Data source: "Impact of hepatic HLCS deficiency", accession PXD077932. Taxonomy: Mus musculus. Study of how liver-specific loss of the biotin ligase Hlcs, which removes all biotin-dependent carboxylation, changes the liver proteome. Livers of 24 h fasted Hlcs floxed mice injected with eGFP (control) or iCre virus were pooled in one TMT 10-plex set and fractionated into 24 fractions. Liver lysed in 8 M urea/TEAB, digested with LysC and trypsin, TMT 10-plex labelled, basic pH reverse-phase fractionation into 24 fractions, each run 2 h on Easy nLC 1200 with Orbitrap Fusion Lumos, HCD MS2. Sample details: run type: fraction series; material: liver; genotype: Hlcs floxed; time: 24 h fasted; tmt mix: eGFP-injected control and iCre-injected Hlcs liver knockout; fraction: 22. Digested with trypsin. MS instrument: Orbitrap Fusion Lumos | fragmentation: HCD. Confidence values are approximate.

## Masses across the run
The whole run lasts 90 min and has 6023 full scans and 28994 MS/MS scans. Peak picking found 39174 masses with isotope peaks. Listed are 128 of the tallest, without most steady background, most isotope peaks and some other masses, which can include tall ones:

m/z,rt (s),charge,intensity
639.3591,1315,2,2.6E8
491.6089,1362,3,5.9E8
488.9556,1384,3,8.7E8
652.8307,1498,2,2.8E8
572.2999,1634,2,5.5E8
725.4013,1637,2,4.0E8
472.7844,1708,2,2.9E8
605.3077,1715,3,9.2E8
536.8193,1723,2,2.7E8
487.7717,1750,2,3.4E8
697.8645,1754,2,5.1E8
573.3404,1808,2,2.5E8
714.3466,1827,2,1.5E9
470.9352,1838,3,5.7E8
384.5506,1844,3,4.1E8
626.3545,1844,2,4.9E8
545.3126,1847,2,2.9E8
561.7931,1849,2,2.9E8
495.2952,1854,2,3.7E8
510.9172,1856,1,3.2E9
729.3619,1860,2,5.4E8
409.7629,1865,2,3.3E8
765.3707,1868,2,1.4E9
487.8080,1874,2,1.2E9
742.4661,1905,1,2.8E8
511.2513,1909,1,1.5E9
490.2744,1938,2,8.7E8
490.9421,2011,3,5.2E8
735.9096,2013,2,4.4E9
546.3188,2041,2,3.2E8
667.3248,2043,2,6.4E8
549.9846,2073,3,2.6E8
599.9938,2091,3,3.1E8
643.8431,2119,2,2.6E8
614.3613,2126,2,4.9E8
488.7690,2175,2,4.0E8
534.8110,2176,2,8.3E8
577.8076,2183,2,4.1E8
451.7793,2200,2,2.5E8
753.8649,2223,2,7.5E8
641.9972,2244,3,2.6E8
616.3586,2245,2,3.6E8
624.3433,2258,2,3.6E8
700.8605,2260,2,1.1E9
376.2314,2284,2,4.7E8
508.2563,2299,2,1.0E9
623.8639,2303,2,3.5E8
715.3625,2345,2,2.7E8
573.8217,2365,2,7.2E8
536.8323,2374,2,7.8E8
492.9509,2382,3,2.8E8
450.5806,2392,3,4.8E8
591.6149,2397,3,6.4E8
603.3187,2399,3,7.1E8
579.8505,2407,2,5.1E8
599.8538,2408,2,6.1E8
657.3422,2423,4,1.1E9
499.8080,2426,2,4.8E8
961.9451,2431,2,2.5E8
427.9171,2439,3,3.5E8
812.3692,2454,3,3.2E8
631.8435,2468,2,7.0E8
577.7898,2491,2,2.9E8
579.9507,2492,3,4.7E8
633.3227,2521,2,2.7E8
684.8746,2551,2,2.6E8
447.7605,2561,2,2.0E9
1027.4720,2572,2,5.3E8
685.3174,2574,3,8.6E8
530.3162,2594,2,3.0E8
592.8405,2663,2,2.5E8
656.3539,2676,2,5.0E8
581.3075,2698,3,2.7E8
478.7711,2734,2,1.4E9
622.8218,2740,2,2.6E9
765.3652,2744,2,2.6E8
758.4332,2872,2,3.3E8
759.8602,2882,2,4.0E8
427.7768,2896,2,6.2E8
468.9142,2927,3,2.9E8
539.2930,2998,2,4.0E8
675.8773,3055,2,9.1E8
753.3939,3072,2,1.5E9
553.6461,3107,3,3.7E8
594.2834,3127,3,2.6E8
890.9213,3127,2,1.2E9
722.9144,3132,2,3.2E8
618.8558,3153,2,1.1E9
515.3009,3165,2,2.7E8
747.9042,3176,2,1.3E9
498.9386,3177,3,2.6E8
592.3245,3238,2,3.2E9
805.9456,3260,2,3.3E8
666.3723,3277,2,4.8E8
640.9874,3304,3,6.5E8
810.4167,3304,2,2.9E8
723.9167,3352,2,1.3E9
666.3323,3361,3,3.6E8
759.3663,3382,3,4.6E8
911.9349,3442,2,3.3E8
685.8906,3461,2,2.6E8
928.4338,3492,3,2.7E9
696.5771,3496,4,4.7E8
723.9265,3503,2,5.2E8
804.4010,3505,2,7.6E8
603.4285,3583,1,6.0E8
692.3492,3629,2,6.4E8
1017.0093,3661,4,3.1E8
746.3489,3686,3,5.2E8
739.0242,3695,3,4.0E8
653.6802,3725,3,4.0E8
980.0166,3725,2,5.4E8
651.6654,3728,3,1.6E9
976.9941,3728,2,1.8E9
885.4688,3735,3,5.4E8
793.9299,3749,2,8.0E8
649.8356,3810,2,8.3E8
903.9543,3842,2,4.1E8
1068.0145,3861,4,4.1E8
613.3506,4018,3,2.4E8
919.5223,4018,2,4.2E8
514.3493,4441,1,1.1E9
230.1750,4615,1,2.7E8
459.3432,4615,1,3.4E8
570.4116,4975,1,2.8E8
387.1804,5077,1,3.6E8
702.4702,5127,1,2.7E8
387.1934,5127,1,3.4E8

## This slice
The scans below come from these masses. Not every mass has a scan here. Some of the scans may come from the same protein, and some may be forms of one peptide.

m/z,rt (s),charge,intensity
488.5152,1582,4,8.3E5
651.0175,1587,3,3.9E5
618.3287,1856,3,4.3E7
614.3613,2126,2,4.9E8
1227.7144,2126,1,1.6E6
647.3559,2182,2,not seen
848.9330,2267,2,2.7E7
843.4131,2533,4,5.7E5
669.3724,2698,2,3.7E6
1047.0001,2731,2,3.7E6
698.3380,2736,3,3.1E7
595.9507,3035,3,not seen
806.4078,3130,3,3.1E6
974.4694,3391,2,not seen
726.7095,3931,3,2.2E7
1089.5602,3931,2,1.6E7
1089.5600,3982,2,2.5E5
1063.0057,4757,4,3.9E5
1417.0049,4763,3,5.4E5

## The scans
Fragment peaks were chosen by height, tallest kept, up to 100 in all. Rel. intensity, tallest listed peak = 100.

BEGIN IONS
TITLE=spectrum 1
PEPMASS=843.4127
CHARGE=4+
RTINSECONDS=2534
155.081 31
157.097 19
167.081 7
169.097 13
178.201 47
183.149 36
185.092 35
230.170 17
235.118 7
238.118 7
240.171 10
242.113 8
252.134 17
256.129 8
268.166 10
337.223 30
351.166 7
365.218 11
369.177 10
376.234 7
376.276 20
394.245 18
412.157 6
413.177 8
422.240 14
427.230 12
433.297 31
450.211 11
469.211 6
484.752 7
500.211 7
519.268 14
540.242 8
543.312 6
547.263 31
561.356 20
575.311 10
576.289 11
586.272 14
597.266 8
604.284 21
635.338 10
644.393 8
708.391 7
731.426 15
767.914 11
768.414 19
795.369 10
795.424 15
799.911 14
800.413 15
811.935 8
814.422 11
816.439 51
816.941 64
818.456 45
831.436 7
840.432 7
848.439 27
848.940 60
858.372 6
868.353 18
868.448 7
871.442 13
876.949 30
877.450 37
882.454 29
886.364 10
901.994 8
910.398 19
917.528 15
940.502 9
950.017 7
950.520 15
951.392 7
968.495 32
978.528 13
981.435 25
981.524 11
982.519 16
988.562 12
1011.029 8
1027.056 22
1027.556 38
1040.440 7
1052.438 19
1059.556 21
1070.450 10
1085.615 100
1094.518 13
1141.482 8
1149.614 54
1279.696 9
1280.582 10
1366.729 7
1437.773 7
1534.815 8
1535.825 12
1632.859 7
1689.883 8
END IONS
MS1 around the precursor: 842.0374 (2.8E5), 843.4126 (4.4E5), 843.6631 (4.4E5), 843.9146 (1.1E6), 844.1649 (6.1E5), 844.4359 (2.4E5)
Peak assignments: 376.276 y1 +K[TMT6plex]; 433.297 y2 +G; 561.356 y3 +Q; 708.391 y4 +M[Oxidation]; 795.424 y5 +S; 882.454 y6 +S; 981.524 y7 +V; 1149.614 y9 +PA; 575.311 y9^2+; 799.911 y14^2+; 848.439 y15^2+ +P; 876.949 y16^2+ +G; 185.092 b2 +[Acetyl]-AA; 369.177 b4 +PS; 644.393 y4-64; 731.426 y5-64; 818.456 y6-64; 917.528 y7-64; 988.562 y8-64; 1085.615 y9-64; 543.312 y9-64^2+; 1279.696 y11-64; 1366.729 y12-64; 1437.773 y13-64; 1534.815 y14-64; 767.914 y14-64^2+; 816.439 y15-64^2+; 167.081 b2-18; 351.166 b4-18; 157.097 a2; 238.118 internal APS-18; 242.113 internal PSG; 252.134 internal PGP; 256.129 internal APS; 268.166 internal GPI; 365.218 internal PGPI; 413.177 internal PSGGGG; 422.240 internal PGPIG; 450.211 internal PASGH; 547.263 internal PPASGH; 230.170 tag ion; 768.414 y14-64^2+ M+1; 800.413 y14^2+ M+1; 816.941 y15-64^2+ M+1; 877.450 y16^2+ M+1; 1535.825 y14-64 M+1
Match: [Acetyl]-AAPSPSGGGGSGGGGGTPGPIGPPASGHPAVSSM[Oxidation]QGK[TMT6plex] 0.90

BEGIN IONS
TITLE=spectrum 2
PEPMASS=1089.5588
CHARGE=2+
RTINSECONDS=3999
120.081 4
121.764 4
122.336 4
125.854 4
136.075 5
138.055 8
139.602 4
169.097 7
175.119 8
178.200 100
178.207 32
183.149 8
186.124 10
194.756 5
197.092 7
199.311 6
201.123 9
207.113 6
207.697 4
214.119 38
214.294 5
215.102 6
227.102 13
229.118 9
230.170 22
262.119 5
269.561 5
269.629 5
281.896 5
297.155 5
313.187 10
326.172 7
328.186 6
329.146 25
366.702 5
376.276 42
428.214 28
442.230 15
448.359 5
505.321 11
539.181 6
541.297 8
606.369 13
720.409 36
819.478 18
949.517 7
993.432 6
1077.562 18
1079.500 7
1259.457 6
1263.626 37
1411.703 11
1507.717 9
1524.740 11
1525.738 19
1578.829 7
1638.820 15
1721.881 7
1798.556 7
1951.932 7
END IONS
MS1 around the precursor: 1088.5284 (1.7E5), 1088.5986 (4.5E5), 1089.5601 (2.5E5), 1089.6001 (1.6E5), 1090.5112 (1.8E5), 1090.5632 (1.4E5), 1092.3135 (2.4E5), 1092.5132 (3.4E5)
Peak assignments: 376.276 y1 +K[TMT6plex]; 505.321 y2 +E; 606.369 y3 +T; 720.409 y4 +N; 819.478 y5 +V; 1077.562 y7 +EE; 1263.626 y9 +GE; 1524.740 y11 +NF; 214.119 b2 +VN; 313.187 b3 +V; 428.214 b4 +D; 541.297 b5 +I; 1507.717 y11-17; 197.092 b2-17; 186.124 a2; 328.186 internal VDI; 329.146 internal NVD; 442.230 internal NVDI; 120.081 imm F; 230.170 tag ion; 1525.738 y11 M+1
Match: VNVDIINFGEEEVNTEK[TMT6plex] 0.99

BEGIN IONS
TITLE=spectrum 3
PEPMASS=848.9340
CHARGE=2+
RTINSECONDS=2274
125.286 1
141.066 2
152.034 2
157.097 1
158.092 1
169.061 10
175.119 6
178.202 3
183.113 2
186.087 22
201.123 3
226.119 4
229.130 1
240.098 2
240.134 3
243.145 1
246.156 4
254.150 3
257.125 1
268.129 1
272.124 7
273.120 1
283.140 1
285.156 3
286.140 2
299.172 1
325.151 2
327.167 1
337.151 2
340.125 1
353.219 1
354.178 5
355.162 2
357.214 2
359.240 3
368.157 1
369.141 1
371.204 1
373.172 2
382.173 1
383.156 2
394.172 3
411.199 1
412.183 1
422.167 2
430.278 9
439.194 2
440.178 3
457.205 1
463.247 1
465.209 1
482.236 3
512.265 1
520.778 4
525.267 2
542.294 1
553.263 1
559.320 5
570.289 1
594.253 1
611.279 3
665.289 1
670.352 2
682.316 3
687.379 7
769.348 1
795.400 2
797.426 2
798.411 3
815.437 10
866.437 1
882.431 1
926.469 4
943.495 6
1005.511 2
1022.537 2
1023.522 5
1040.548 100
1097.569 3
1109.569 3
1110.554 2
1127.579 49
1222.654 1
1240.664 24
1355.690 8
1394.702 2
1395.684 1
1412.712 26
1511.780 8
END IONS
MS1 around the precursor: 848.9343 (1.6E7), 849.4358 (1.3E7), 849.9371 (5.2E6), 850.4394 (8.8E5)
Peak assignments: 175.119 y1 +R; 246.156 y2 +A; 359.240 y3 +L; 430.278 y4 +A; 559.320 y5 +E; 687.379 y6 +Q; 815.437 y7 +Q; 943.495 y8 +Q; 1040.548 y9 +P; 520.778 y9^2+; 1127.579 y10 +S; 1240.664 y11 +L; 1355.690 y12 +D; 1412.712 y13 +G; 1511.780 y14 +V; 186.087 b2 +GQ; 285.156 b3 +V; 457.205 b5 +GD; 570.289 b6 +L; 882.431 b9 +SPQ; 229.130 y2-17; 542.294 y5-17; 670.352 y6-17; 797.426 y7-18; 798.411 y7-17; 926.469 y8-17; 463.247 y8-18^2+; 1022.537 y9-18; 1023.522 y9-17; 512.265 y9-17^2+; 1109.569 y10-18; 1110.554 y10-17; 1222.654 y11-18; 1394.702 y13-18; 1395.684 y13-17; 169.061 b2-17; 268.129 b3-17; 325.151 b4-17; 439.194 b5-18; 440.178 b5-17; 553.263 b6-17; 158.092 a2; 157.097 internal VG; 183.113 internal LS-18; 201.123 internal LS; 226.119 internal PQ; 257.125 internal QQ; 272.124 internal VGD; 286.140 internal GDL; 354.178 internal PQQ; 373.172 internal GDLS; 482.236 internal PQQQ; 611.279 internal PQQQE; 682.316 internal PQQQEA
Match: GQVGDLSPQQQEALAR 0.99

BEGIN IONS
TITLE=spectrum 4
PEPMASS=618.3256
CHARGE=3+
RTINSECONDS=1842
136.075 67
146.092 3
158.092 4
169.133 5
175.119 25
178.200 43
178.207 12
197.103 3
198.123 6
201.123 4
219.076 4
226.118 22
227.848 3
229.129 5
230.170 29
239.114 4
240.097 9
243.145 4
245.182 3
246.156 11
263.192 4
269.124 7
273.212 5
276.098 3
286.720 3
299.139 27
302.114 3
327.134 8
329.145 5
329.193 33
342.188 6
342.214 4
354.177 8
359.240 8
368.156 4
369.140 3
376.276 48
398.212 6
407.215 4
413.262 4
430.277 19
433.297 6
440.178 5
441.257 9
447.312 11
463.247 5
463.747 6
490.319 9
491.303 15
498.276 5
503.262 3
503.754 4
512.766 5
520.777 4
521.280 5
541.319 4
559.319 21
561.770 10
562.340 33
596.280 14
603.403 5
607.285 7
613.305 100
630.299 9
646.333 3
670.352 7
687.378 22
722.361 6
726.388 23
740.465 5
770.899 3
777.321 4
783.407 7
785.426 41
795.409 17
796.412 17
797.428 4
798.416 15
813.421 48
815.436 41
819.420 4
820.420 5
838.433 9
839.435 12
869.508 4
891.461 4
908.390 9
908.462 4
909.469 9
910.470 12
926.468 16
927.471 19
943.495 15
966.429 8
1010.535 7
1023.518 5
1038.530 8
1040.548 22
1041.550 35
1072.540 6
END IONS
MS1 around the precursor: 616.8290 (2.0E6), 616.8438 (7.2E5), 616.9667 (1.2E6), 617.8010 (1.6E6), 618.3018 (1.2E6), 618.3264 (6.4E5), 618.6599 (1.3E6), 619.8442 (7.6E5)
Relative to scan 3, the neutral mass is about 156.10 Da heavier. Shared peaks include scan 3's y3, y4, y5, y6, y7, y8, y9 and y9^2+. Moved by the same mass: that scan's b2 to 342.188 (b3 here), b3 to 441.257 (b4 here), b5 to 613.305 (b6 here), b6 to 726.388 (b7 here), b9 to 1038.530 (b10 here).
Peak assignments: 175.119 y1 +R; 246.156 y2 +A; 359.240 y3 +L; 430.277 y4 +A; 559.319 y5 +E; 687.378 y6 +Q; 815.436 y7 +Q; 943.495 y8 +Q; 1040.548 y9 +P; 520.777 y9^2+; 820.420 y15^2+; 342.188 b3 +RGQ; 441.257 b4 +V; 498.276 b5 +G; 613.305 b6 +D; 726.388 b7 +L; 813.421 b8 +S; 407.215 b8^2+; 910.470 b9 +P; 1038.530 b10 +Q; 158.092 y1-17; 229.129 y2-17; 342.214 y3-17; 670.352 y6-17; 797.428 y7-18; 798.416 y7-17; 926.468 y8-17; 463.247 y8-18^2+; 1023.518 y9-17; 197.103 b2-17; 596.280 b6-17; 795.409 b8-18; 398.212 b8-18^2+; 413.262 a4; 785.426 a8; 1010.535 a10; 198.123 internal PQ-28; 201.123 internal LS; 226.118 internal PQ; 329.145 internal QEA; 354.177 internal PQQ; 796.412 b8-18 M+1
Match: RGQVGDLSPQQQEALAR 0.99

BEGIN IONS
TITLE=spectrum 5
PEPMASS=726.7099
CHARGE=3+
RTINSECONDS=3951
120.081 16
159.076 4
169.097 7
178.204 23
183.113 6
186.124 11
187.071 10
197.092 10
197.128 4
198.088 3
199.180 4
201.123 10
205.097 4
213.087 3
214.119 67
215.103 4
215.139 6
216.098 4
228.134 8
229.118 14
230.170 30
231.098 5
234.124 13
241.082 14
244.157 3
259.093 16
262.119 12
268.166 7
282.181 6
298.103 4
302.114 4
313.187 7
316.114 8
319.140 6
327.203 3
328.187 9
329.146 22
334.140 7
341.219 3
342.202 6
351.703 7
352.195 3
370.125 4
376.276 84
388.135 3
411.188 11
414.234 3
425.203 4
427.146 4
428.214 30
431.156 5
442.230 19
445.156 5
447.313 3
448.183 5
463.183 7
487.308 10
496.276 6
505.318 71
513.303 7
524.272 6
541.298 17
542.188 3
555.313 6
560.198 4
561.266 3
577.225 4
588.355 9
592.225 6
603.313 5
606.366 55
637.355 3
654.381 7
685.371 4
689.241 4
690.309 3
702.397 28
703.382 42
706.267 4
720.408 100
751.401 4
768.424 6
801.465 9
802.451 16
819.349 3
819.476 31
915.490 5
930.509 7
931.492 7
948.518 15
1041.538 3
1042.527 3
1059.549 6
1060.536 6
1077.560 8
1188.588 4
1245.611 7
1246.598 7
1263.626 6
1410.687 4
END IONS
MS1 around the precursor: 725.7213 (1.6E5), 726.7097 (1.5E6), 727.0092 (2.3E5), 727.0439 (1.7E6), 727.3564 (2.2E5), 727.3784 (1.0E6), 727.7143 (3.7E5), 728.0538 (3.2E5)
Same neutral mass as scan 2, at another charge. Shared peaks include scan 2's b5, y1, y2, y3, y4, y5, y7 and y9.
Peak assignments: 376.276 y1 +K[TMT6plex]; 505.318 y2 +E; 606.366 y3 +T; 720.408 y4 +N; 819.476 y5 +V; 948.518 y6 +E; 1077.560 y7 +E; 1263.626 y9 +GE; 1410.687 y10 +F; 214.119 b2 +VN; 313.187 b3 +V; 428.214 b4 +D; 541.298 b5 +I; 654.381 b6 +I; 768.424 b7 +N; 915.490 b8 +F; 487.308 y2-18; 244.157 y2-18^2+; 588.355 y3-18; 702.397 y4-18; 703.382 y4-17; 351.703 y4-18^2+; 352.195 y4-17^2+; 801.465 y5-18; 802.451 y5-17; 930.509 y6-18; 931.492 y6-17; 1059.549 y7-18; 1060.536 y7-17; 1188.588 y8-18; 1245.611 y9-18; 1246.598 y9-17; 197.092 b2-17; 411.188 b4-17; 524.272 b5-17; 637.355 b6-17; 751.401 b7-17; 186.124 a2; 513.303 a5; 159.076 internal GE-28; 187.071 internal GE; 198.088 internal NT-18; 201.123 internal DI-28; 205.097 internal FG; 213.087 internal TE-18; 215.103 internal VD; 216.098 internal NT; 228.134 internal IN; 229.118 internal DI; 231.098 internal TE; 234.124 internal NF-28; 241.082 internal EE-18; 259.093 internal EE; 262.119 internal NF; 298.103 internal GEE-18; 316.114 internal GEE; 319.140 internal NFG; 328.187 internal VDI; 329.146 internal NVD; 334.140 internal FGE; 341.219 internal IIN; 342.202 internal DII; 370.125 internal EEE-18; 388.135 internal EEE; 442.230 internal NVDI; 445.156 internal GEEE; 448.183 internal NFGE; 463.183 internal FGEE; 120.081 imm F; 230.170 tag ion
Match: VNVDIINFGEEEVNTEK[TMT6plex] 0.99

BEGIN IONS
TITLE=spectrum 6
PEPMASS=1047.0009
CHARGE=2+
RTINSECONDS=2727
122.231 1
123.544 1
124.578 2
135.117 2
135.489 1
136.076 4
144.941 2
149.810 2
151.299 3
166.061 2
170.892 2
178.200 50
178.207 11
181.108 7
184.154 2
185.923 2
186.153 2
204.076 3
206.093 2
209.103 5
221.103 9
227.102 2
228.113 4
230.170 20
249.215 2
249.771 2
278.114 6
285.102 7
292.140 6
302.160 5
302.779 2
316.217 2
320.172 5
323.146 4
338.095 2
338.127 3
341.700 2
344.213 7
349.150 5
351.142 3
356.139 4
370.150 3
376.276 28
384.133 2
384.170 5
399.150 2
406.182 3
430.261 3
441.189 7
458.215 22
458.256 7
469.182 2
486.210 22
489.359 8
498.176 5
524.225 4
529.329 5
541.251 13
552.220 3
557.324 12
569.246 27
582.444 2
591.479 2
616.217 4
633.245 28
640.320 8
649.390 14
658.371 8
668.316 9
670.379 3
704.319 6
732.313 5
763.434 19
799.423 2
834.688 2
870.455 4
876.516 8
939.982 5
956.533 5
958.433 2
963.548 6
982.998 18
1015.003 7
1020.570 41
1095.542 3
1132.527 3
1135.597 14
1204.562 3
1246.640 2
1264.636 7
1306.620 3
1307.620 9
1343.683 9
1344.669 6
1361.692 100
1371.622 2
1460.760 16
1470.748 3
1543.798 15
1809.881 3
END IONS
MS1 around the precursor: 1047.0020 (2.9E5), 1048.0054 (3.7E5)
Peak assignments: 376.276 y1 +K[TMT6plex]; 489.359 y2 +L; 649.390 y3 +C[Carbamidomethyl]; 763.434 y4 +N; 876.516 y5 +L; 963.548 y6 +S; 1020.570 y7 +G; 1135.597 y8 +D; 1264.636 y9 +E; 1361.692 y10 +P; 1460.760 y11 +V; 278.114 b2 +YN; 349.150 b3 +A; 486.210 b4 +H; 633.245 b5 +M[Oxidation]; 732.313 b6 +V; 1246.640 y9-18; 1343.683 y10-18; 1344.669 y10-17; 1543.798 y12-64; 469.182 b4-17; 569.246 b5-64; 616.217 b5-17; 668.316 b6-64; 458.215 a4; 704.319 a6; 1015.003 parent-64^2+; 181.108 internal AH-28; 209.103 internal AH; 227.102 internal PE; 285.102 internal HM[Oxidation]; 323.146 internal NAH; 356.139 internal AHM[Oxidation]; 384.170 internal HM[Oxidation]V; 399.150 internal PEDG; 136.076 imm Y; 230.170 tag ion
Match: YNAHM[Oxidation]VPEDGSLNC[Carbamidomethyl]LK[TMT6plex] 0.99

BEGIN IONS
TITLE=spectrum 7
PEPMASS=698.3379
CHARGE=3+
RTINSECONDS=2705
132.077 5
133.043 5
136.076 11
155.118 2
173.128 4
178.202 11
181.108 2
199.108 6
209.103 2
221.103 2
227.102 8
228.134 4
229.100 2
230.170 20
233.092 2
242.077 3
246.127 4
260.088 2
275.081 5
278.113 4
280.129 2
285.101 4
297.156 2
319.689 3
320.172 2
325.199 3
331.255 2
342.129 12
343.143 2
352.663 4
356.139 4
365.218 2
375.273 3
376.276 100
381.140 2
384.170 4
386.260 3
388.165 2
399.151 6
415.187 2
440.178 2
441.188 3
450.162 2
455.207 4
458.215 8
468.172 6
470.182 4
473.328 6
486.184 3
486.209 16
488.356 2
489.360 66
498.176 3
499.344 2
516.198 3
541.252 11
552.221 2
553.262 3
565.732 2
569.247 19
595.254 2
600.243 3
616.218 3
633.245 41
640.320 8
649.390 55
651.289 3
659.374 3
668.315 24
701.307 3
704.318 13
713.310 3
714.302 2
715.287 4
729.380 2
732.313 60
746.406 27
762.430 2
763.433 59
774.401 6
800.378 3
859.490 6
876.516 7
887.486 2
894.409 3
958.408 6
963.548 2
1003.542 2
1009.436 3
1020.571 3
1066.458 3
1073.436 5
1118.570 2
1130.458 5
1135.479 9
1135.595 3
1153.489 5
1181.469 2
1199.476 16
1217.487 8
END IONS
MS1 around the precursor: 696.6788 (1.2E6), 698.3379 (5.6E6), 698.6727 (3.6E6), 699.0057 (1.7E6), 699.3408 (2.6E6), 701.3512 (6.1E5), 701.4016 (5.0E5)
Same neutral mass as scan 6, in a different charge state and at about the same time. The peaks in common include scan 6's y1, y2, y3, y4, y5, y6, y7 and y8.
Peak assignments: 376.276 y1 +K[TMT6plex]; 489.360 y2 +L; 649.390 y3 +C[Carbamidomethyl]; 325.199 y3^2+; 763.433 y4 +N; 876.516 y5 +L; 963.548 y6 +S; 1020.571 y7 +G; 1135.595 y8 +D; 278.113 b2 +YN; 486.209 b4 +AH; 633.245 b5 +M[Oxidation]; 732.313 b6 +V; 415.187 b7^2+ +P; 958.408 b8 +E; 1073.436 b9 +D; 1130.458 b10 +G; 565.732 b10^2+; 1217.487 b11 +S; 746.406 y4-17; 859.490 y5-17; 1003.542 y7-17; 1118.570 y8-17; 569.247 b5-64; 616.218 b5-17; 668.315 b6-64; 714.302 b6-18; 715.287 b6-17; 894.409 b8-64; 1009.436 b9-64; 1066.458 b10-64; 1153.489 b11-64; 1199.476 b11-18; 600.243 b11-18^2+; 458.215 a4; 704.318 a6; 181.108 internal AH-28; 199.108 internal PE-28; 209.103 internal AH; 227.102 internal PE; 228.134 internal LN; 242.077 internal DGS-18; 260.088 internal DGS; 275.081 internal NC[Carbamidomethyl]; 285.101 internal HM[Oxidation]; 342.129 internal PED; 356.139 internal AHM[Oxidation]; 384.170 internal HM[Oxidation]V; 388.165 internal LNC[Carbamidomethyl]; 399.151 internal PEDG; 455.207 internal AHM[Oxidation]V; 470.182 internal NAHM[Oxidation]; 486.184 internal PEDGS; 133.043 imm C(cam); 136.076 imm Y; 230.170 tag ion
Match: YNAHM[Oxidation]VPEDGSLNC[Carbamidomethyl]LK[TMT6plex] 0.99

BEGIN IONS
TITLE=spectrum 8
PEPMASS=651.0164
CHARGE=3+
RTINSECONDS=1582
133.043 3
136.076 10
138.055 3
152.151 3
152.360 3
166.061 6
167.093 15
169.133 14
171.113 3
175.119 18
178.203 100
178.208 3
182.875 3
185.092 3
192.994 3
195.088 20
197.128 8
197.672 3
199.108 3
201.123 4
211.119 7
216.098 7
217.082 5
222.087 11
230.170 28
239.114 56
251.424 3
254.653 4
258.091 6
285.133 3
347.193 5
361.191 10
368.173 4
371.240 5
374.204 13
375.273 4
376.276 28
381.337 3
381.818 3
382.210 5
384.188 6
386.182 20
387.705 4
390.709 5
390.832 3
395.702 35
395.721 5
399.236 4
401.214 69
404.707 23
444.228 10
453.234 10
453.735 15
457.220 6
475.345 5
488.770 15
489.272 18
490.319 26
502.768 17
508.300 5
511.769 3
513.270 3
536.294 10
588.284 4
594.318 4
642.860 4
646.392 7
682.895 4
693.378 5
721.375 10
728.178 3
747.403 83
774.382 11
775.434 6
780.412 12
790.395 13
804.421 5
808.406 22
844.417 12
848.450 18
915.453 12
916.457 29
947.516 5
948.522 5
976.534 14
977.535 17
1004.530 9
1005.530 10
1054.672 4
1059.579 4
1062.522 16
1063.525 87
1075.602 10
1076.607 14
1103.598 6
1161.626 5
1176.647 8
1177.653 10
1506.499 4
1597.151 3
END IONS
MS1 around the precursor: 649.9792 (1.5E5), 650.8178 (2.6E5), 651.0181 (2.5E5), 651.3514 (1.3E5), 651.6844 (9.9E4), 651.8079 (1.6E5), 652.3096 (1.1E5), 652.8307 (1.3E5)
Peak assignments: 376.276 y1 +K[TMT6plex]; 490.319 y2 +N; 747.403 y4 +PC[Carbamidomethyl]; 374.204 y4^2+; 848.450 y5 +T; 947.516 y6 +V; 399.236 b3 +REL; 536.294 b4 +H; 721.375 b6 +GQ; 361.191 b6^2+; 808.406 b7 +S; 404.707 b7^2+; 453.234 b8^2+ +P; 1004.530 b9 +V; 502.768 b9^2+; 1103.598 b10 +V; 382.210 b3-17; 790.395 b7-18; 395.702 b7-18^2+; 444.228 b8-18^2+; 594.318 b11-17^2+; 371.240 a3; 508.300 a4; 693.378 a6; 780.412 a7; 976.534 a9; 1075.602 a10; 133.043 imm C(cam); 230.170 tag ion; 948.522 y6 M+1; 1005.530 b9 M+1
Match: RELHGQSPVVTPC[Carbamidomethyl]NK[TMT6plex] 0.99

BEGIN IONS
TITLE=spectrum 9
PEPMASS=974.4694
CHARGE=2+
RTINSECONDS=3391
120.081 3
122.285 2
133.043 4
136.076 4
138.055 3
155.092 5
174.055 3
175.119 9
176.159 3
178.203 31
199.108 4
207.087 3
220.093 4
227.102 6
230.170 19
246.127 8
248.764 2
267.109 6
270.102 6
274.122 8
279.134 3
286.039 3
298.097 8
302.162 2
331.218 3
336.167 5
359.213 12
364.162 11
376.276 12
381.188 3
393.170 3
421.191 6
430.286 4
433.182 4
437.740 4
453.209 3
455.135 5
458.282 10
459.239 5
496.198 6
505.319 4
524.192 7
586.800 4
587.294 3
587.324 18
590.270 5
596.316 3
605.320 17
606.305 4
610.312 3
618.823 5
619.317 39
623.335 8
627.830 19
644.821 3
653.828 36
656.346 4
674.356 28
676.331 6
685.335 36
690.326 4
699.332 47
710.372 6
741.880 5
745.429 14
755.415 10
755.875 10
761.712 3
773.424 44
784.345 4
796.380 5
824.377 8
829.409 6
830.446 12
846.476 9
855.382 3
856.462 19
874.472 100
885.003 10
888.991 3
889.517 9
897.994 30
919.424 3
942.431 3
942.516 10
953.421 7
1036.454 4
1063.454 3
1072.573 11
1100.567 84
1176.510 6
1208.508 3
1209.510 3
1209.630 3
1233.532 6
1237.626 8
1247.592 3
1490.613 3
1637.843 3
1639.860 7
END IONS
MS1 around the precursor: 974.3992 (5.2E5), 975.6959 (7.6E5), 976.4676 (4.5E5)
Peak assignments: 220.093 y2 +SN; 359.213 b1 +[TMT6plex]-E; 458.282 b2 +V; 587.324 b3 +E; 674.356 b4 +S; 773.424 b5 +V; 874.472 b6 +T; 1100.567 b8 +PE; 1237.626 b9 +H; 619.317 b9^2+; 699.332 b10^2+ +C[Carbamidomethyl]; 755.875 b11^2+ +I; 829.409 b12^2+ +F; 656.346 b4-18; 755.415 b5-18; 856.462 b6-18; 610.312 b9-18^2+; 690.326 b10-18^2+; 331.218 a1; 430.286 a2; 745.429 a5; 846.476 a6; 1072.573 a8; 1209.630 a9; 199.108 internal TP; 227.102 internal PE; 246.127 internal C[Carbamidomethyl]I-28; 267.109 internal EH; 270.102 internal HC[Carbamidomethyl]-28; 274.122 internal C[Carbamidomethyl]I; 298.097 internal HC[Carbamidomethyl]; 364.162 internal PEH; 421.191 internal C[Carbamidomethyl]IF; 524.192 internal PEHC[Carbamidomethyl]; 784.345 internal PEHC[Carbamidomethyl]IF; 120.081 imm F; 133.043 imm C(cam); 230.170 tag ion
Match: [TMT6plex]-EVESVTPEHC[Carbamidomethyl]IFASN 0.99

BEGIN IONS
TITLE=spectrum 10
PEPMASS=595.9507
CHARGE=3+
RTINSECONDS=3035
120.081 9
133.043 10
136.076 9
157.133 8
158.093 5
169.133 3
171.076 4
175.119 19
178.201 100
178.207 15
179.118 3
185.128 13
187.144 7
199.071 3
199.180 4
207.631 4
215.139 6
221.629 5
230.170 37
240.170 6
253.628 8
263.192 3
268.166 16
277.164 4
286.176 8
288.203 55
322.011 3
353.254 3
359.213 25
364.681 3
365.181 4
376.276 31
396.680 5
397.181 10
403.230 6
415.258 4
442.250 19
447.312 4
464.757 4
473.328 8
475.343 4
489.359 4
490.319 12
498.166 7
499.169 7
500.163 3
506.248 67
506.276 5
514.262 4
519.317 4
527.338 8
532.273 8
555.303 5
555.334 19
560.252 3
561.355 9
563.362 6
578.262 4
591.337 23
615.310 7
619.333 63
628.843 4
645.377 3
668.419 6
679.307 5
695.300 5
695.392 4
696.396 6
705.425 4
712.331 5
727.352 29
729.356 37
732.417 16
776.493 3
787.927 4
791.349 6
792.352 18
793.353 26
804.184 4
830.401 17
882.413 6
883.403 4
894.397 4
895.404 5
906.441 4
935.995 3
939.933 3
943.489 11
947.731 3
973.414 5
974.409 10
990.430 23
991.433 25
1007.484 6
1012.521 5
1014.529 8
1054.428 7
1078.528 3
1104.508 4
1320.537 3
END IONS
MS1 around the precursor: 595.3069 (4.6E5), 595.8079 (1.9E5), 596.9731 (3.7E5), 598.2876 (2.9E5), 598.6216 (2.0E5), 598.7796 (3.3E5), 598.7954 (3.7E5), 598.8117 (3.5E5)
Peak assignments: 175.119 y1 +R; 288.203 y2 +L; 403.230 y3 +D; 532.273 y4 +E; 679.307 y5 +M[Oxidation]; 793.353 y6 +N; 397.181 y6^2+; 894.397 y7 +T; 1054.428 y8 +C[Carbamidomethyl]; 359.213 b1 +[TMT6plex]-E; 506.248 b2 +M[Oxidation]; 619.333 b3 +L; 732.417 b4 +I; 158.093 y1-17; 514.262 y4-18; 615.310 y5-64; 729.356 y6-64; 365.181 y6-64^2+; 830.401 y7-64; 990.430 y8-64; 442.250 b2-64; 555.334 b3-64; 668.419 b4-64; 591.337 a3; 133.043 imm C(cam); 230.170 tag ion; 991.433 y8-64 M+1
Match: [TMT6plex]-EM[Oxidation]LIC[Carbamidomethyl]TNM[Oxidation]EDLR 0.99

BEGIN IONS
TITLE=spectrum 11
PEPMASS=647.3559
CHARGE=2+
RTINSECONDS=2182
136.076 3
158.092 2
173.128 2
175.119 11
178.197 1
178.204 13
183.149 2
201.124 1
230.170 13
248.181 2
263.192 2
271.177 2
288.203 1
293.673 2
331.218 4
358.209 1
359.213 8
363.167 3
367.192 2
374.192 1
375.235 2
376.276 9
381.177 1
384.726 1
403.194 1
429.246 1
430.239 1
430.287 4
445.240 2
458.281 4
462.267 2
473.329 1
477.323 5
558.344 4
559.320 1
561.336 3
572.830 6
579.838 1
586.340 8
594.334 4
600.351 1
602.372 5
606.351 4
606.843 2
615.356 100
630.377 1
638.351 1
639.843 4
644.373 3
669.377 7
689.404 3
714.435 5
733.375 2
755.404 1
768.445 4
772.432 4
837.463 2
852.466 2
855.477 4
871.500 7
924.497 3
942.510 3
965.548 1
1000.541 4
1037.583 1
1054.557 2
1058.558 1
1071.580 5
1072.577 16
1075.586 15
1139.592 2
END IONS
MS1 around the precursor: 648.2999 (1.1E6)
Peak assignments: 175.119 y1 +R; 288.203 y2 +L; 375.235 y3 +S; 462.267 y4 +S; 561.336 y5 +V; 359.213 b1 +[TMT6plex]-E; 458.281 b2 +V; 586.340 b3 +Q; 733.375 b4 +M[Oxidation]; 158.092 y1-17; 271.177 y2-17; 358.209 y3-17; 445.240 y4-17; 644.373 y6-64; 772.432 y7-64; 871.500 y8-64; 669.377 b4-64; 768.445 b5-64; 855.477 b6-64; 942.510 b7-64; 331.218 a1; 430.287 a2; 558.344 a3; 615.356 parent-64^2+; 638.351 parent-18^2+; 230.170 tag ion
Match: [TMT6plex]-EVQM[Oxidation]VSSLR 0.99

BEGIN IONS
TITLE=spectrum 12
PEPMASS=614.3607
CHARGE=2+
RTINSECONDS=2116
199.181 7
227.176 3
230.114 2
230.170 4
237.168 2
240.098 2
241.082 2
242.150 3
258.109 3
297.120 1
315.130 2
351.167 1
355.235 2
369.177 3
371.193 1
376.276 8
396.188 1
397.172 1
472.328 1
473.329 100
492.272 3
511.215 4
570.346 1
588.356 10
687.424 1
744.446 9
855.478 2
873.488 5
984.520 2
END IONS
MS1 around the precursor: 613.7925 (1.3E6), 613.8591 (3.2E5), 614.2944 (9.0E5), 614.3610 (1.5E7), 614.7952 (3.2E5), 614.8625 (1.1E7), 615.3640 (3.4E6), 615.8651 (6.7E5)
Peak assignments: 376.276 y1 +K[TMT6plex]; 473.329 y2 +P; 588.356 y3 +D; 687.424 y4 +V; 744.446 y5 +G; 873.488 y6 +E; 227.176 b2 +IL; 355.235 b3 +Q; 570.346 y3-18; 855.478 y6-18; 984.520 y7-17; 492.272 y7-18^2+; 199.181 a2; 230.114 internal QE-28; 240.098 internal QE-18; 242.150 internal LQ; 258.109 internal QE; 297.120 internal QEG-18; 315.130 internal QEG; 369.177 internal GVDP; 371.193 internal LQE; 230.170 tag ion
Match: ILQEGVDPK[TMT6plex] 0.99

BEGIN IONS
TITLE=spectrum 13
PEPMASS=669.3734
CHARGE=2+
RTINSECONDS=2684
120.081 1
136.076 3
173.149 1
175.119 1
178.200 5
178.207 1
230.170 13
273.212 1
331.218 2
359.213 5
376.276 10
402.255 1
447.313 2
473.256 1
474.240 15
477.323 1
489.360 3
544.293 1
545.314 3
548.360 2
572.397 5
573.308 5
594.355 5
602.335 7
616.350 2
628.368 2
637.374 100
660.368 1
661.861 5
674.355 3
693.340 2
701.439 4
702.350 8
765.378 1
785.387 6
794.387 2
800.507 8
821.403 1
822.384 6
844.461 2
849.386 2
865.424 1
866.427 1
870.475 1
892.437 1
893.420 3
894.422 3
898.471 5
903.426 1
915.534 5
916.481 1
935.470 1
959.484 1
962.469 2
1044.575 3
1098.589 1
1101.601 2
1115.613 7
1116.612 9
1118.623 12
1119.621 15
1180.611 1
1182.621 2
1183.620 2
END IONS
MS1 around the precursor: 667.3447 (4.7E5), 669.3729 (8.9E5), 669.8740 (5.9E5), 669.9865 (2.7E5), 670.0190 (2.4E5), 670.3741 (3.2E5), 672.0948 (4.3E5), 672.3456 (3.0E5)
Peak assignments: 376.276 y1 +K[TMT6plex]; 489.360 y2 +L; 359.213 b1 +[TMT6plex]-E; 474.240 b2 +D; 573.308 b3 +V; 702.350 b4 +E; 849.386 b5 +M[Oxidation]; 962.469 b6 +L; 572.397 y3-64; 701.439 y4-64; 800.507 y5-64; 915.534 y6-64; 785.387 b5-64; 898.471 b6-64; 331.218 a1; 545.314 a3; 674.355 a4; 637.374 parent-64^2+; 660.368 parent-18^2+; 230.170 tag ion
Match: [TMT6plex]-EDVEM[Oxidation]LK[TMT6plex] 0.99

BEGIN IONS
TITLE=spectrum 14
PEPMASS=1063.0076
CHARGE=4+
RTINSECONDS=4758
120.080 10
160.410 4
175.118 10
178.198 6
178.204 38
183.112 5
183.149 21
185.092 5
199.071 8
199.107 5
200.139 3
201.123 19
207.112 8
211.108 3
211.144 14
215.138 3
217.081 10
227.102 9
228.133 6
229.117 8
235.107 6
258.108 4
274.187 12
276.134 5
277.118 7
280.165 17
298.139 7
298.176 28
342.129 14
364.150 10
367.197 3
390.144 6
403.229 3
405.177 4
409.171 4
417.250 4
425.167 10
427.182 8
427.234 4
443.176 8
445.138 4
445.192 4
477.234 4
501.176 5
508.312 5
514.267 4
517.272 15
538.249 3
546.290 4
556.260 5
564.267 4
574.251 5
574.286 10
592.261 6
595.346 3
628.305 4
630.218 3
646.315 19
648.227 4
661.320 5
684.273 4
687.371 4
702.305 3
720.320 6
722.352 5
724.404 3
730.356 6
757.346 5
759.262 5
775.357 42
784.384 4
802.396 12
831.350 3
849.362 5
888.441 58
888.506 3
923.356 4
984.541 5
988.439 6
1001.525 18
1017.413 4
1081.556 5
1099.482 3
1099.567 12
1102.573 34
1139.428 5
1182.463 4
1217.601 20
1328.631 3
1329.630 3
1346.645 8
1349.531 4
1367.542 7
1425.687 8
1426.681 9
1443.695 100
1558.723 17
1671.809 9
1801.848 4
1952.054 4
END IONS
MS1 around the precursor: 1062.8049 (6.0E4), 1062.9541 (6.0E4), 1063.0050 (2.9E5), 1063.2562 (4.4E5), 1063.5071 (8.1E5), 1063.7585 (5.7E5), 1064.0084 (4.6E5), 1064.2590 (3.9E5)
Peak assignments: 175.118 y1 +R; 274.187 y2 +V; 403.229 y3 +E; 517.272 y4 +N; 646.315 y5 +E; 775.357 y6 +E; 888.441 y7 +L; 1001.525 y8 +L; 1102.573 y9 +T; 1217.601 y10 +D; 1346.645 y11 +E; 1443.695 y12 +P; 722.352 y12^2+; 1558.723 y13 +D; 1671.809 y14 +L; 229.117 b2 +EV; 445.192 b4 +SE; 592.261 b5 +F; 720.320 b6 +Q; 849.362 b7 +E; 1182.463 b10 +EGM[Oxidation]; 1367.542 b12 +NA; 628.305 y5-18; 757.346 y6-18; 1328.631 y11-18; 1425.687 y12-18; 211.108 b2-18; 298.139 b3-18; 427.182 b4-18; 574.251 b5-18; 702.305 b6-18; 831.350 b7-18; 1017.413 b9-18; 1349.531 b12-18; 201.123 a2; 564.267 a5; 183.149 internal LP-28; 185.092 internal SP; 199.071 internal SE-18; 199.107 internal PE-28; 200.139 internal IN-28; 207.112 internal SF-28; 211.144 internal LP; 215.138 internal TL; 217.081 internal SE; 227.102 internal PE; 228.133 internal IN; 235.107 internal SF; 258.108 internal QE; 276.134 internal FQ; 277.118 internal EF; 280.165 internal PLS-18; 298.176 internal PLS; 342.129 internal DPE; 364.150 internal SEF; 390.144 internal GM[Oxidation]NA; 405.177 internal EFQ; 443.176 internal PEDT; 477.234 internal ISFE; 508.312 internal PLSPI; 556.260 internal PEDTL; 574.286 internal PISFE; 595.346 internal PLSPIS; 687.371 internal PISFEL; 120.080 imm F; 1329.630 y11-18 M+1; 1426.681 y12-18 M+1
Match: EVSEFQEEGM[Oxidation]NAINLPLSPISFELDPEDTLLEENEVR 0.99

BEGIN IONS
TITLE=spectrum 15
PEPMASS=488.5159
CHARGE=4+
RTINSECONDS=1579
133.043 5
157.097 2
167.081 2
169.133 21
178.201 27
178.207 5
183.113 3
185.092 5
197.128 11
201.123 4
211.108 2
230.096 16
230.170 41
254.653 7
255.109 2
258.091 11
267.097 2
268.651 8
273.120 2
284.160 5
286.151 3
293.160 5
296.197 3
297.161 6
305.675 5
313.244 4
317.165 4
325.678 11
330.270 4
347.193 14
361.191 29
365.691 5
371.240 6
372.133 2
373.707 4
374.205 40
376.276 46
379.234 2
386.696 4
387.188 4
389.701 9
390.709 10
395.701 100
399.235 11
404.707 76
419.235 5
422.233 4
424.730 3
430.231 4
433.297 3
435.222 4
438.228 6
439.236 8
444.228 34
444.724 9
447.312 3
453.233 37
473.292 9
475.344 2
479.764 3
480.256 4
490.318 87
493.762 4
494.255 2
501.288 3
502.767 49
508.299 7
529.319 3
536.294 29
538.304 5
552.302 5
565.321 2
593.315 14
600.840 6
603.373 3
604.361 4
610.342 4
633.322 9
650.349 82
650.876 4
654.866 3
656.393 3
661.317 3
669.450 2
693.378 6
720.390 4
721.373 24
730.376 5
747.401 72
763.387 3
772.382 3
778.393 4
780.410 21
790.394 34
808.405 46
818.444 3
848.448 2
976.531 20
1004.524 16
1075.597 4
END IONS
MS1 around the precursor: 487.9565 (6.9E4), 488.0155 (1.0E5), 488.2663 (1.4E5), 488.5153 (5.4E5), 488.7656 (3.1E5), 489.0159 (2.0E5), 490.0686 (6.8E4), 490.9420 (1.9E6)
Same neutral mass as scan 8, at another charge and at about the same time. Recurring here: scan 8's b8^2+, b9, b9^2+, y1, y2, y4, y4^2+ and y5.
Peak assignments: 376.276 y1 +K[TMT6plex]; 490.318 y2 +N; 650.349 y3 +C[Carbamidomethyl]; 325.678 y3^2+; 747.401 y4 +P; 374.205 y4^2+; 848.448 y5 +T; 424.730 y5^2+; 286.151 b2 +RE; 399.235 b3 +L; 536.294 b4 +H; 268.651 b4^2+; 593.315 b5 +G; 297.161 b5^2+; 721.373 b6 +Q; 361.191 b6^2+; 808.405 b7 +S; 404.707 b7^2+; 453.233 b8^2+ +P; 1004.524 b9 +V; 502.767 b9^2+; 552.302 b10^2+ +V; 473.292 y2-17; 633.322 y3-17; 317.165 y3-17^2+; 730.376 y4-17; 365.691 y4-17^2+; 790.394 b7-18; 395.701 b7-18^2+; 444.228 b8-18^2+; 444.724 b8-17^2+; 493.762 b9-18^2+; 494.255 b9-17^2+; 371.240 a3; 508.299 a4; 565.321 a5; 693.378 a6; 780.410 a7; 976.531 a9; 157.097 internal SP-28; 167.081 internal SP-18; 169.133 internal PV-28; 183.113 internal VT-18; 185.092 internal SP; 197.128 internal PV; 201.123 internal VT; 230.096 internal PC[Carbamidomethyl]-28; 255.109 internal GQS-18; 258.091 internal PC[Carbamidomethyl]; 273.120 internal GQS; 284.160 internal SPV; 296.197 internal PVV; 372.133 internal PC[Carbamidomethyl]N; 133.043 imm C(cam); 230.170 tag ion
Match: RELHGQSPVVTPC[Carbamidomethyl]NK[TMT6plex] 0.99

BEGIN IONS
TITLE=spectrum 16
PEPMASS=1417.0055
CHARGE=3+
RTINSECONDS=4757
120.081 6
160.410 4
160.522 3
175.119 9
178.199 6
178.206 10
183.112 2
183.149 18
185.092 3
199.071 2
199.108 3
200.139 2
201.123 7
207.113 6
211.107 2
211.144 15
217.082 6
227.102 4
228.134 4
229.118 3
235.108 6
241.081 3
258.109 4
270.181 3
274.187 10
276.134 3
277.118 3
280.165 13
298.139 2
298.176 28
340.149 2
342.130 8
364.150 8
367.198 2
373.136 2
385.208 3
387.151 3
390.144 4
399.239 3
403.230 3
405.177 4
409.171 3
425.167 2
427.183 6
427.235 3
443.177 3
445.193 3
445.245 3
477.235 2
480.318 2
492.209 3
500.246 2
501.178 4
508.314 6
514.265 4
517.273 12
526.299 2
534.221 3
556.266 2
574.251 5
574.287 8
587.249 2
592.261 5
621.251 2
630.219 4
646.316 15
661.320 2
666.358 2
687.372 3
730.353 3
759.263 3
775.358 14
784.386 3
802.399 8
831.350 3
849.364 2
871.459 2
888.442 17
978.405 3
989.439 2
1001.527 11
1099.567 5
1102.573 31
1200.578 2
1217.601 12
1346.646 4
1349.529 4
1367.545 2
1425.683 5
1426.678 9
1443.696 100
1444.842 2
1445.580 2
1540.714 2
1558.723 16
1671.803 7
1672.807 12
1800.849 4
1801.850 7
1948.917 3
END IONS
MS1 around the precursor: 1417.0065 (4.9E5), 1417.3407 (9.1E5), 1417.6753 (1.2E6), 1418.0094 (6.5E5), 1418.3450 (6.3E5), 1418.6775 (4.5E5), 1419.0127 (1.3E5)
The same neutral mass as scan 14, at another charge and at about the same time. Recurring here: scan 14's y7, y8, y9, y10, y11, y12, y13 and y14.
Peak assignments: 175.119 y1 +R; 274.187 y2 +V; 403.230 y3 +E; 517.273 y4 +N; 646.316 y5 +E; 775.358 y6 +E; 888.442 y7 +L; 1001.527 y8 +L; 1102.573 y9 +T; 1217.601 y10 +D; 1346.646 y11 +E; 1443.696 y12 +P; 1558.723 y13 +D; 1671.803 y14 +L; 1800.849 y15 +E; 229.118 b2 +EV; 445.193 b4 +SE; 592.261 b5 +F; 849.364 b7 +QE; 978.405 b8 +E; 1367.545 b12; 500.246 y4-17; 1200.578 y10-17; 1425.683 y12-18; 1426.678 y12-17; 1540.714 y13-18; 211.107 b2-18; 298.139 b3-18; 427.183 b4-18; 574.251 b5-18; 831.350 b7-18; 1349.529 b12-18; 201.123 a2; 183.149 internal LP-28; 185.092 internal SP; 199.071 internal SE-18; 199.108 internal PE-28; 200.139 internal IN-28; 207.113 internal SF-28; 211.144 internal LP; 217.082 internal SE; 227.102 internal PE; 228.134 internal IN; 235.108 internal SF; 258.109 internal QE; 276.134 internal FQ; 277.118 internal EF; 280.165 internal PLS-18; 298.176 internal PLS; 342.130 internal DPE; 364.150 internal SEF; 373.136 internal EEN; 385.208 internal SPIS; 387.151 internal QEE; 390.144 internal GM[Oxidation]NA; 405.177 internal EFQ; 443.177 internal PEDT; 445.245 internal PISF; 477.235 internal ISFE; 492.209 internal SEFQ; 508.314 internal PLSPI; 534.221 internal EFQE; 574.287 internal PISFE; 687.372 internal PISFEL; 120.081 imm F; 1672.807 y14 M+1; 1801.850 y15 M+1
Match: EVSEFQEEGM[Oxidation]NAINLPLSPISFELDPEDTLLEENEVR 0.99

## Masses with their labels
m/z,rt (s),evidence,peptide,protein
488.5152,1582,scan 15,RELHGQSPVVTPC[Carbamidomethyl]NK[TMT6plex],Cpsf6
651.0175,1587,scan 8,RELHGQSPVVTPC[Carbamidomethyl]NK[TMT6plex],Cpsf6
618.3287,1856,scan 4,RGQVGDLSPQQQEALAR,Sec14l4
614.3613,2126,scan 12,ILQEGVDPK[TMT6plex],Hadha
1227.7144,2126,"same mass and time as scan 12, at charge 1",ILQEGVDPK[TMT6plex],Hadha
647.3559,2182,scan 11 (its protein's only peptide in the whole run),[TMT6plex]-EVQM[Oxidation]VSSLR,Wdr11 (rests on one peptide)
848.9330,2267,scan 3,GQVGDLSPQQQEALAR,Sec14l4
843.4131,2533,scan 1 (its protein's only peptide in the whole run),[Acetyl]-AAPSPSGGGGSGGGGGTPGPIGPPASGHPAVSSM[Oxidation]QGK[TMT6plex],Map2k4 (rests on one peptide)
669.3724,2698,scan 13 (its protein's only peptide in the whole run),[TMT6plex]-EDVEM[Oxidation]LK[TMT6plex],Rtf2 (rests on one peptide)
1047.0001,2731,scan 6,YNAHM[Oxidation]VPEDGSLNC[Carbamidomethyl]LK[TMT6plex],Sec14l4
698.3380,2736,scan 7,YNAHM[Oxidation]VPEDGSLNC[Carbamidomethyl]LK[TMT6plex],Sec14l4
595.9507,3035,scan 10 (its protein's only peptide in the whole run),[TMT6plex]-EM[Oxidation]LIC[Carbamidomethyl]TNM[Oxidation]EDLR,Septin10 (rests on one peptide)
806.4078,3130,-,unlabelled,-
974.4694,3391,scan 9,[TMT6plex]-EVESVTPEHC[Carbamidomethyl]IFASN,Hadha
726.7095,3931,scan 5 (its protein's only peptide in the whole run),VNVDIINFGEEEVNTEK[TMT6plex],Psmd4 (rests on one peptide)
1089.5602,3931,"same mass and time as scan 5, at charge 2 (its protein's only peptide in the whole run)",VNVDIINFGEEEVNTEK[TMT6plex],Psmd4 (rests on one peptide)
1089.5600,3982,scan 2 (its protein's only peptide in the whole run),VNVDIINFGEEEVNTEK[TMT6plex],Psmd4 (rests on one peptide)
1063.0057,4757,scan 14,EVSEFQEEGM[Oxidation]NAINLPLSPISFELDPEDTLLEENEVR,Parva
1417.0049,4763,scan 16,EVSEFQEEGM[Oxidation]NAINLPLSPISFELDPEDTLLEENEVR,Parva

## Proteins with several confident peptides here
- Scans 3, 4, 6 and 7: 3 peptides of SEC14-like protein 4 (Sec14l4, Q8R0F9). These scans cover residues 2-18 and 342-357 of its 403 residues.
- Scans 9 and 12: 2 peptides of Trifunctional enzyme subunit alpha, mitochondrial (Hadha, Q8BMS1). These scans cover residues 461-475 and 561-569 of its 763 residues.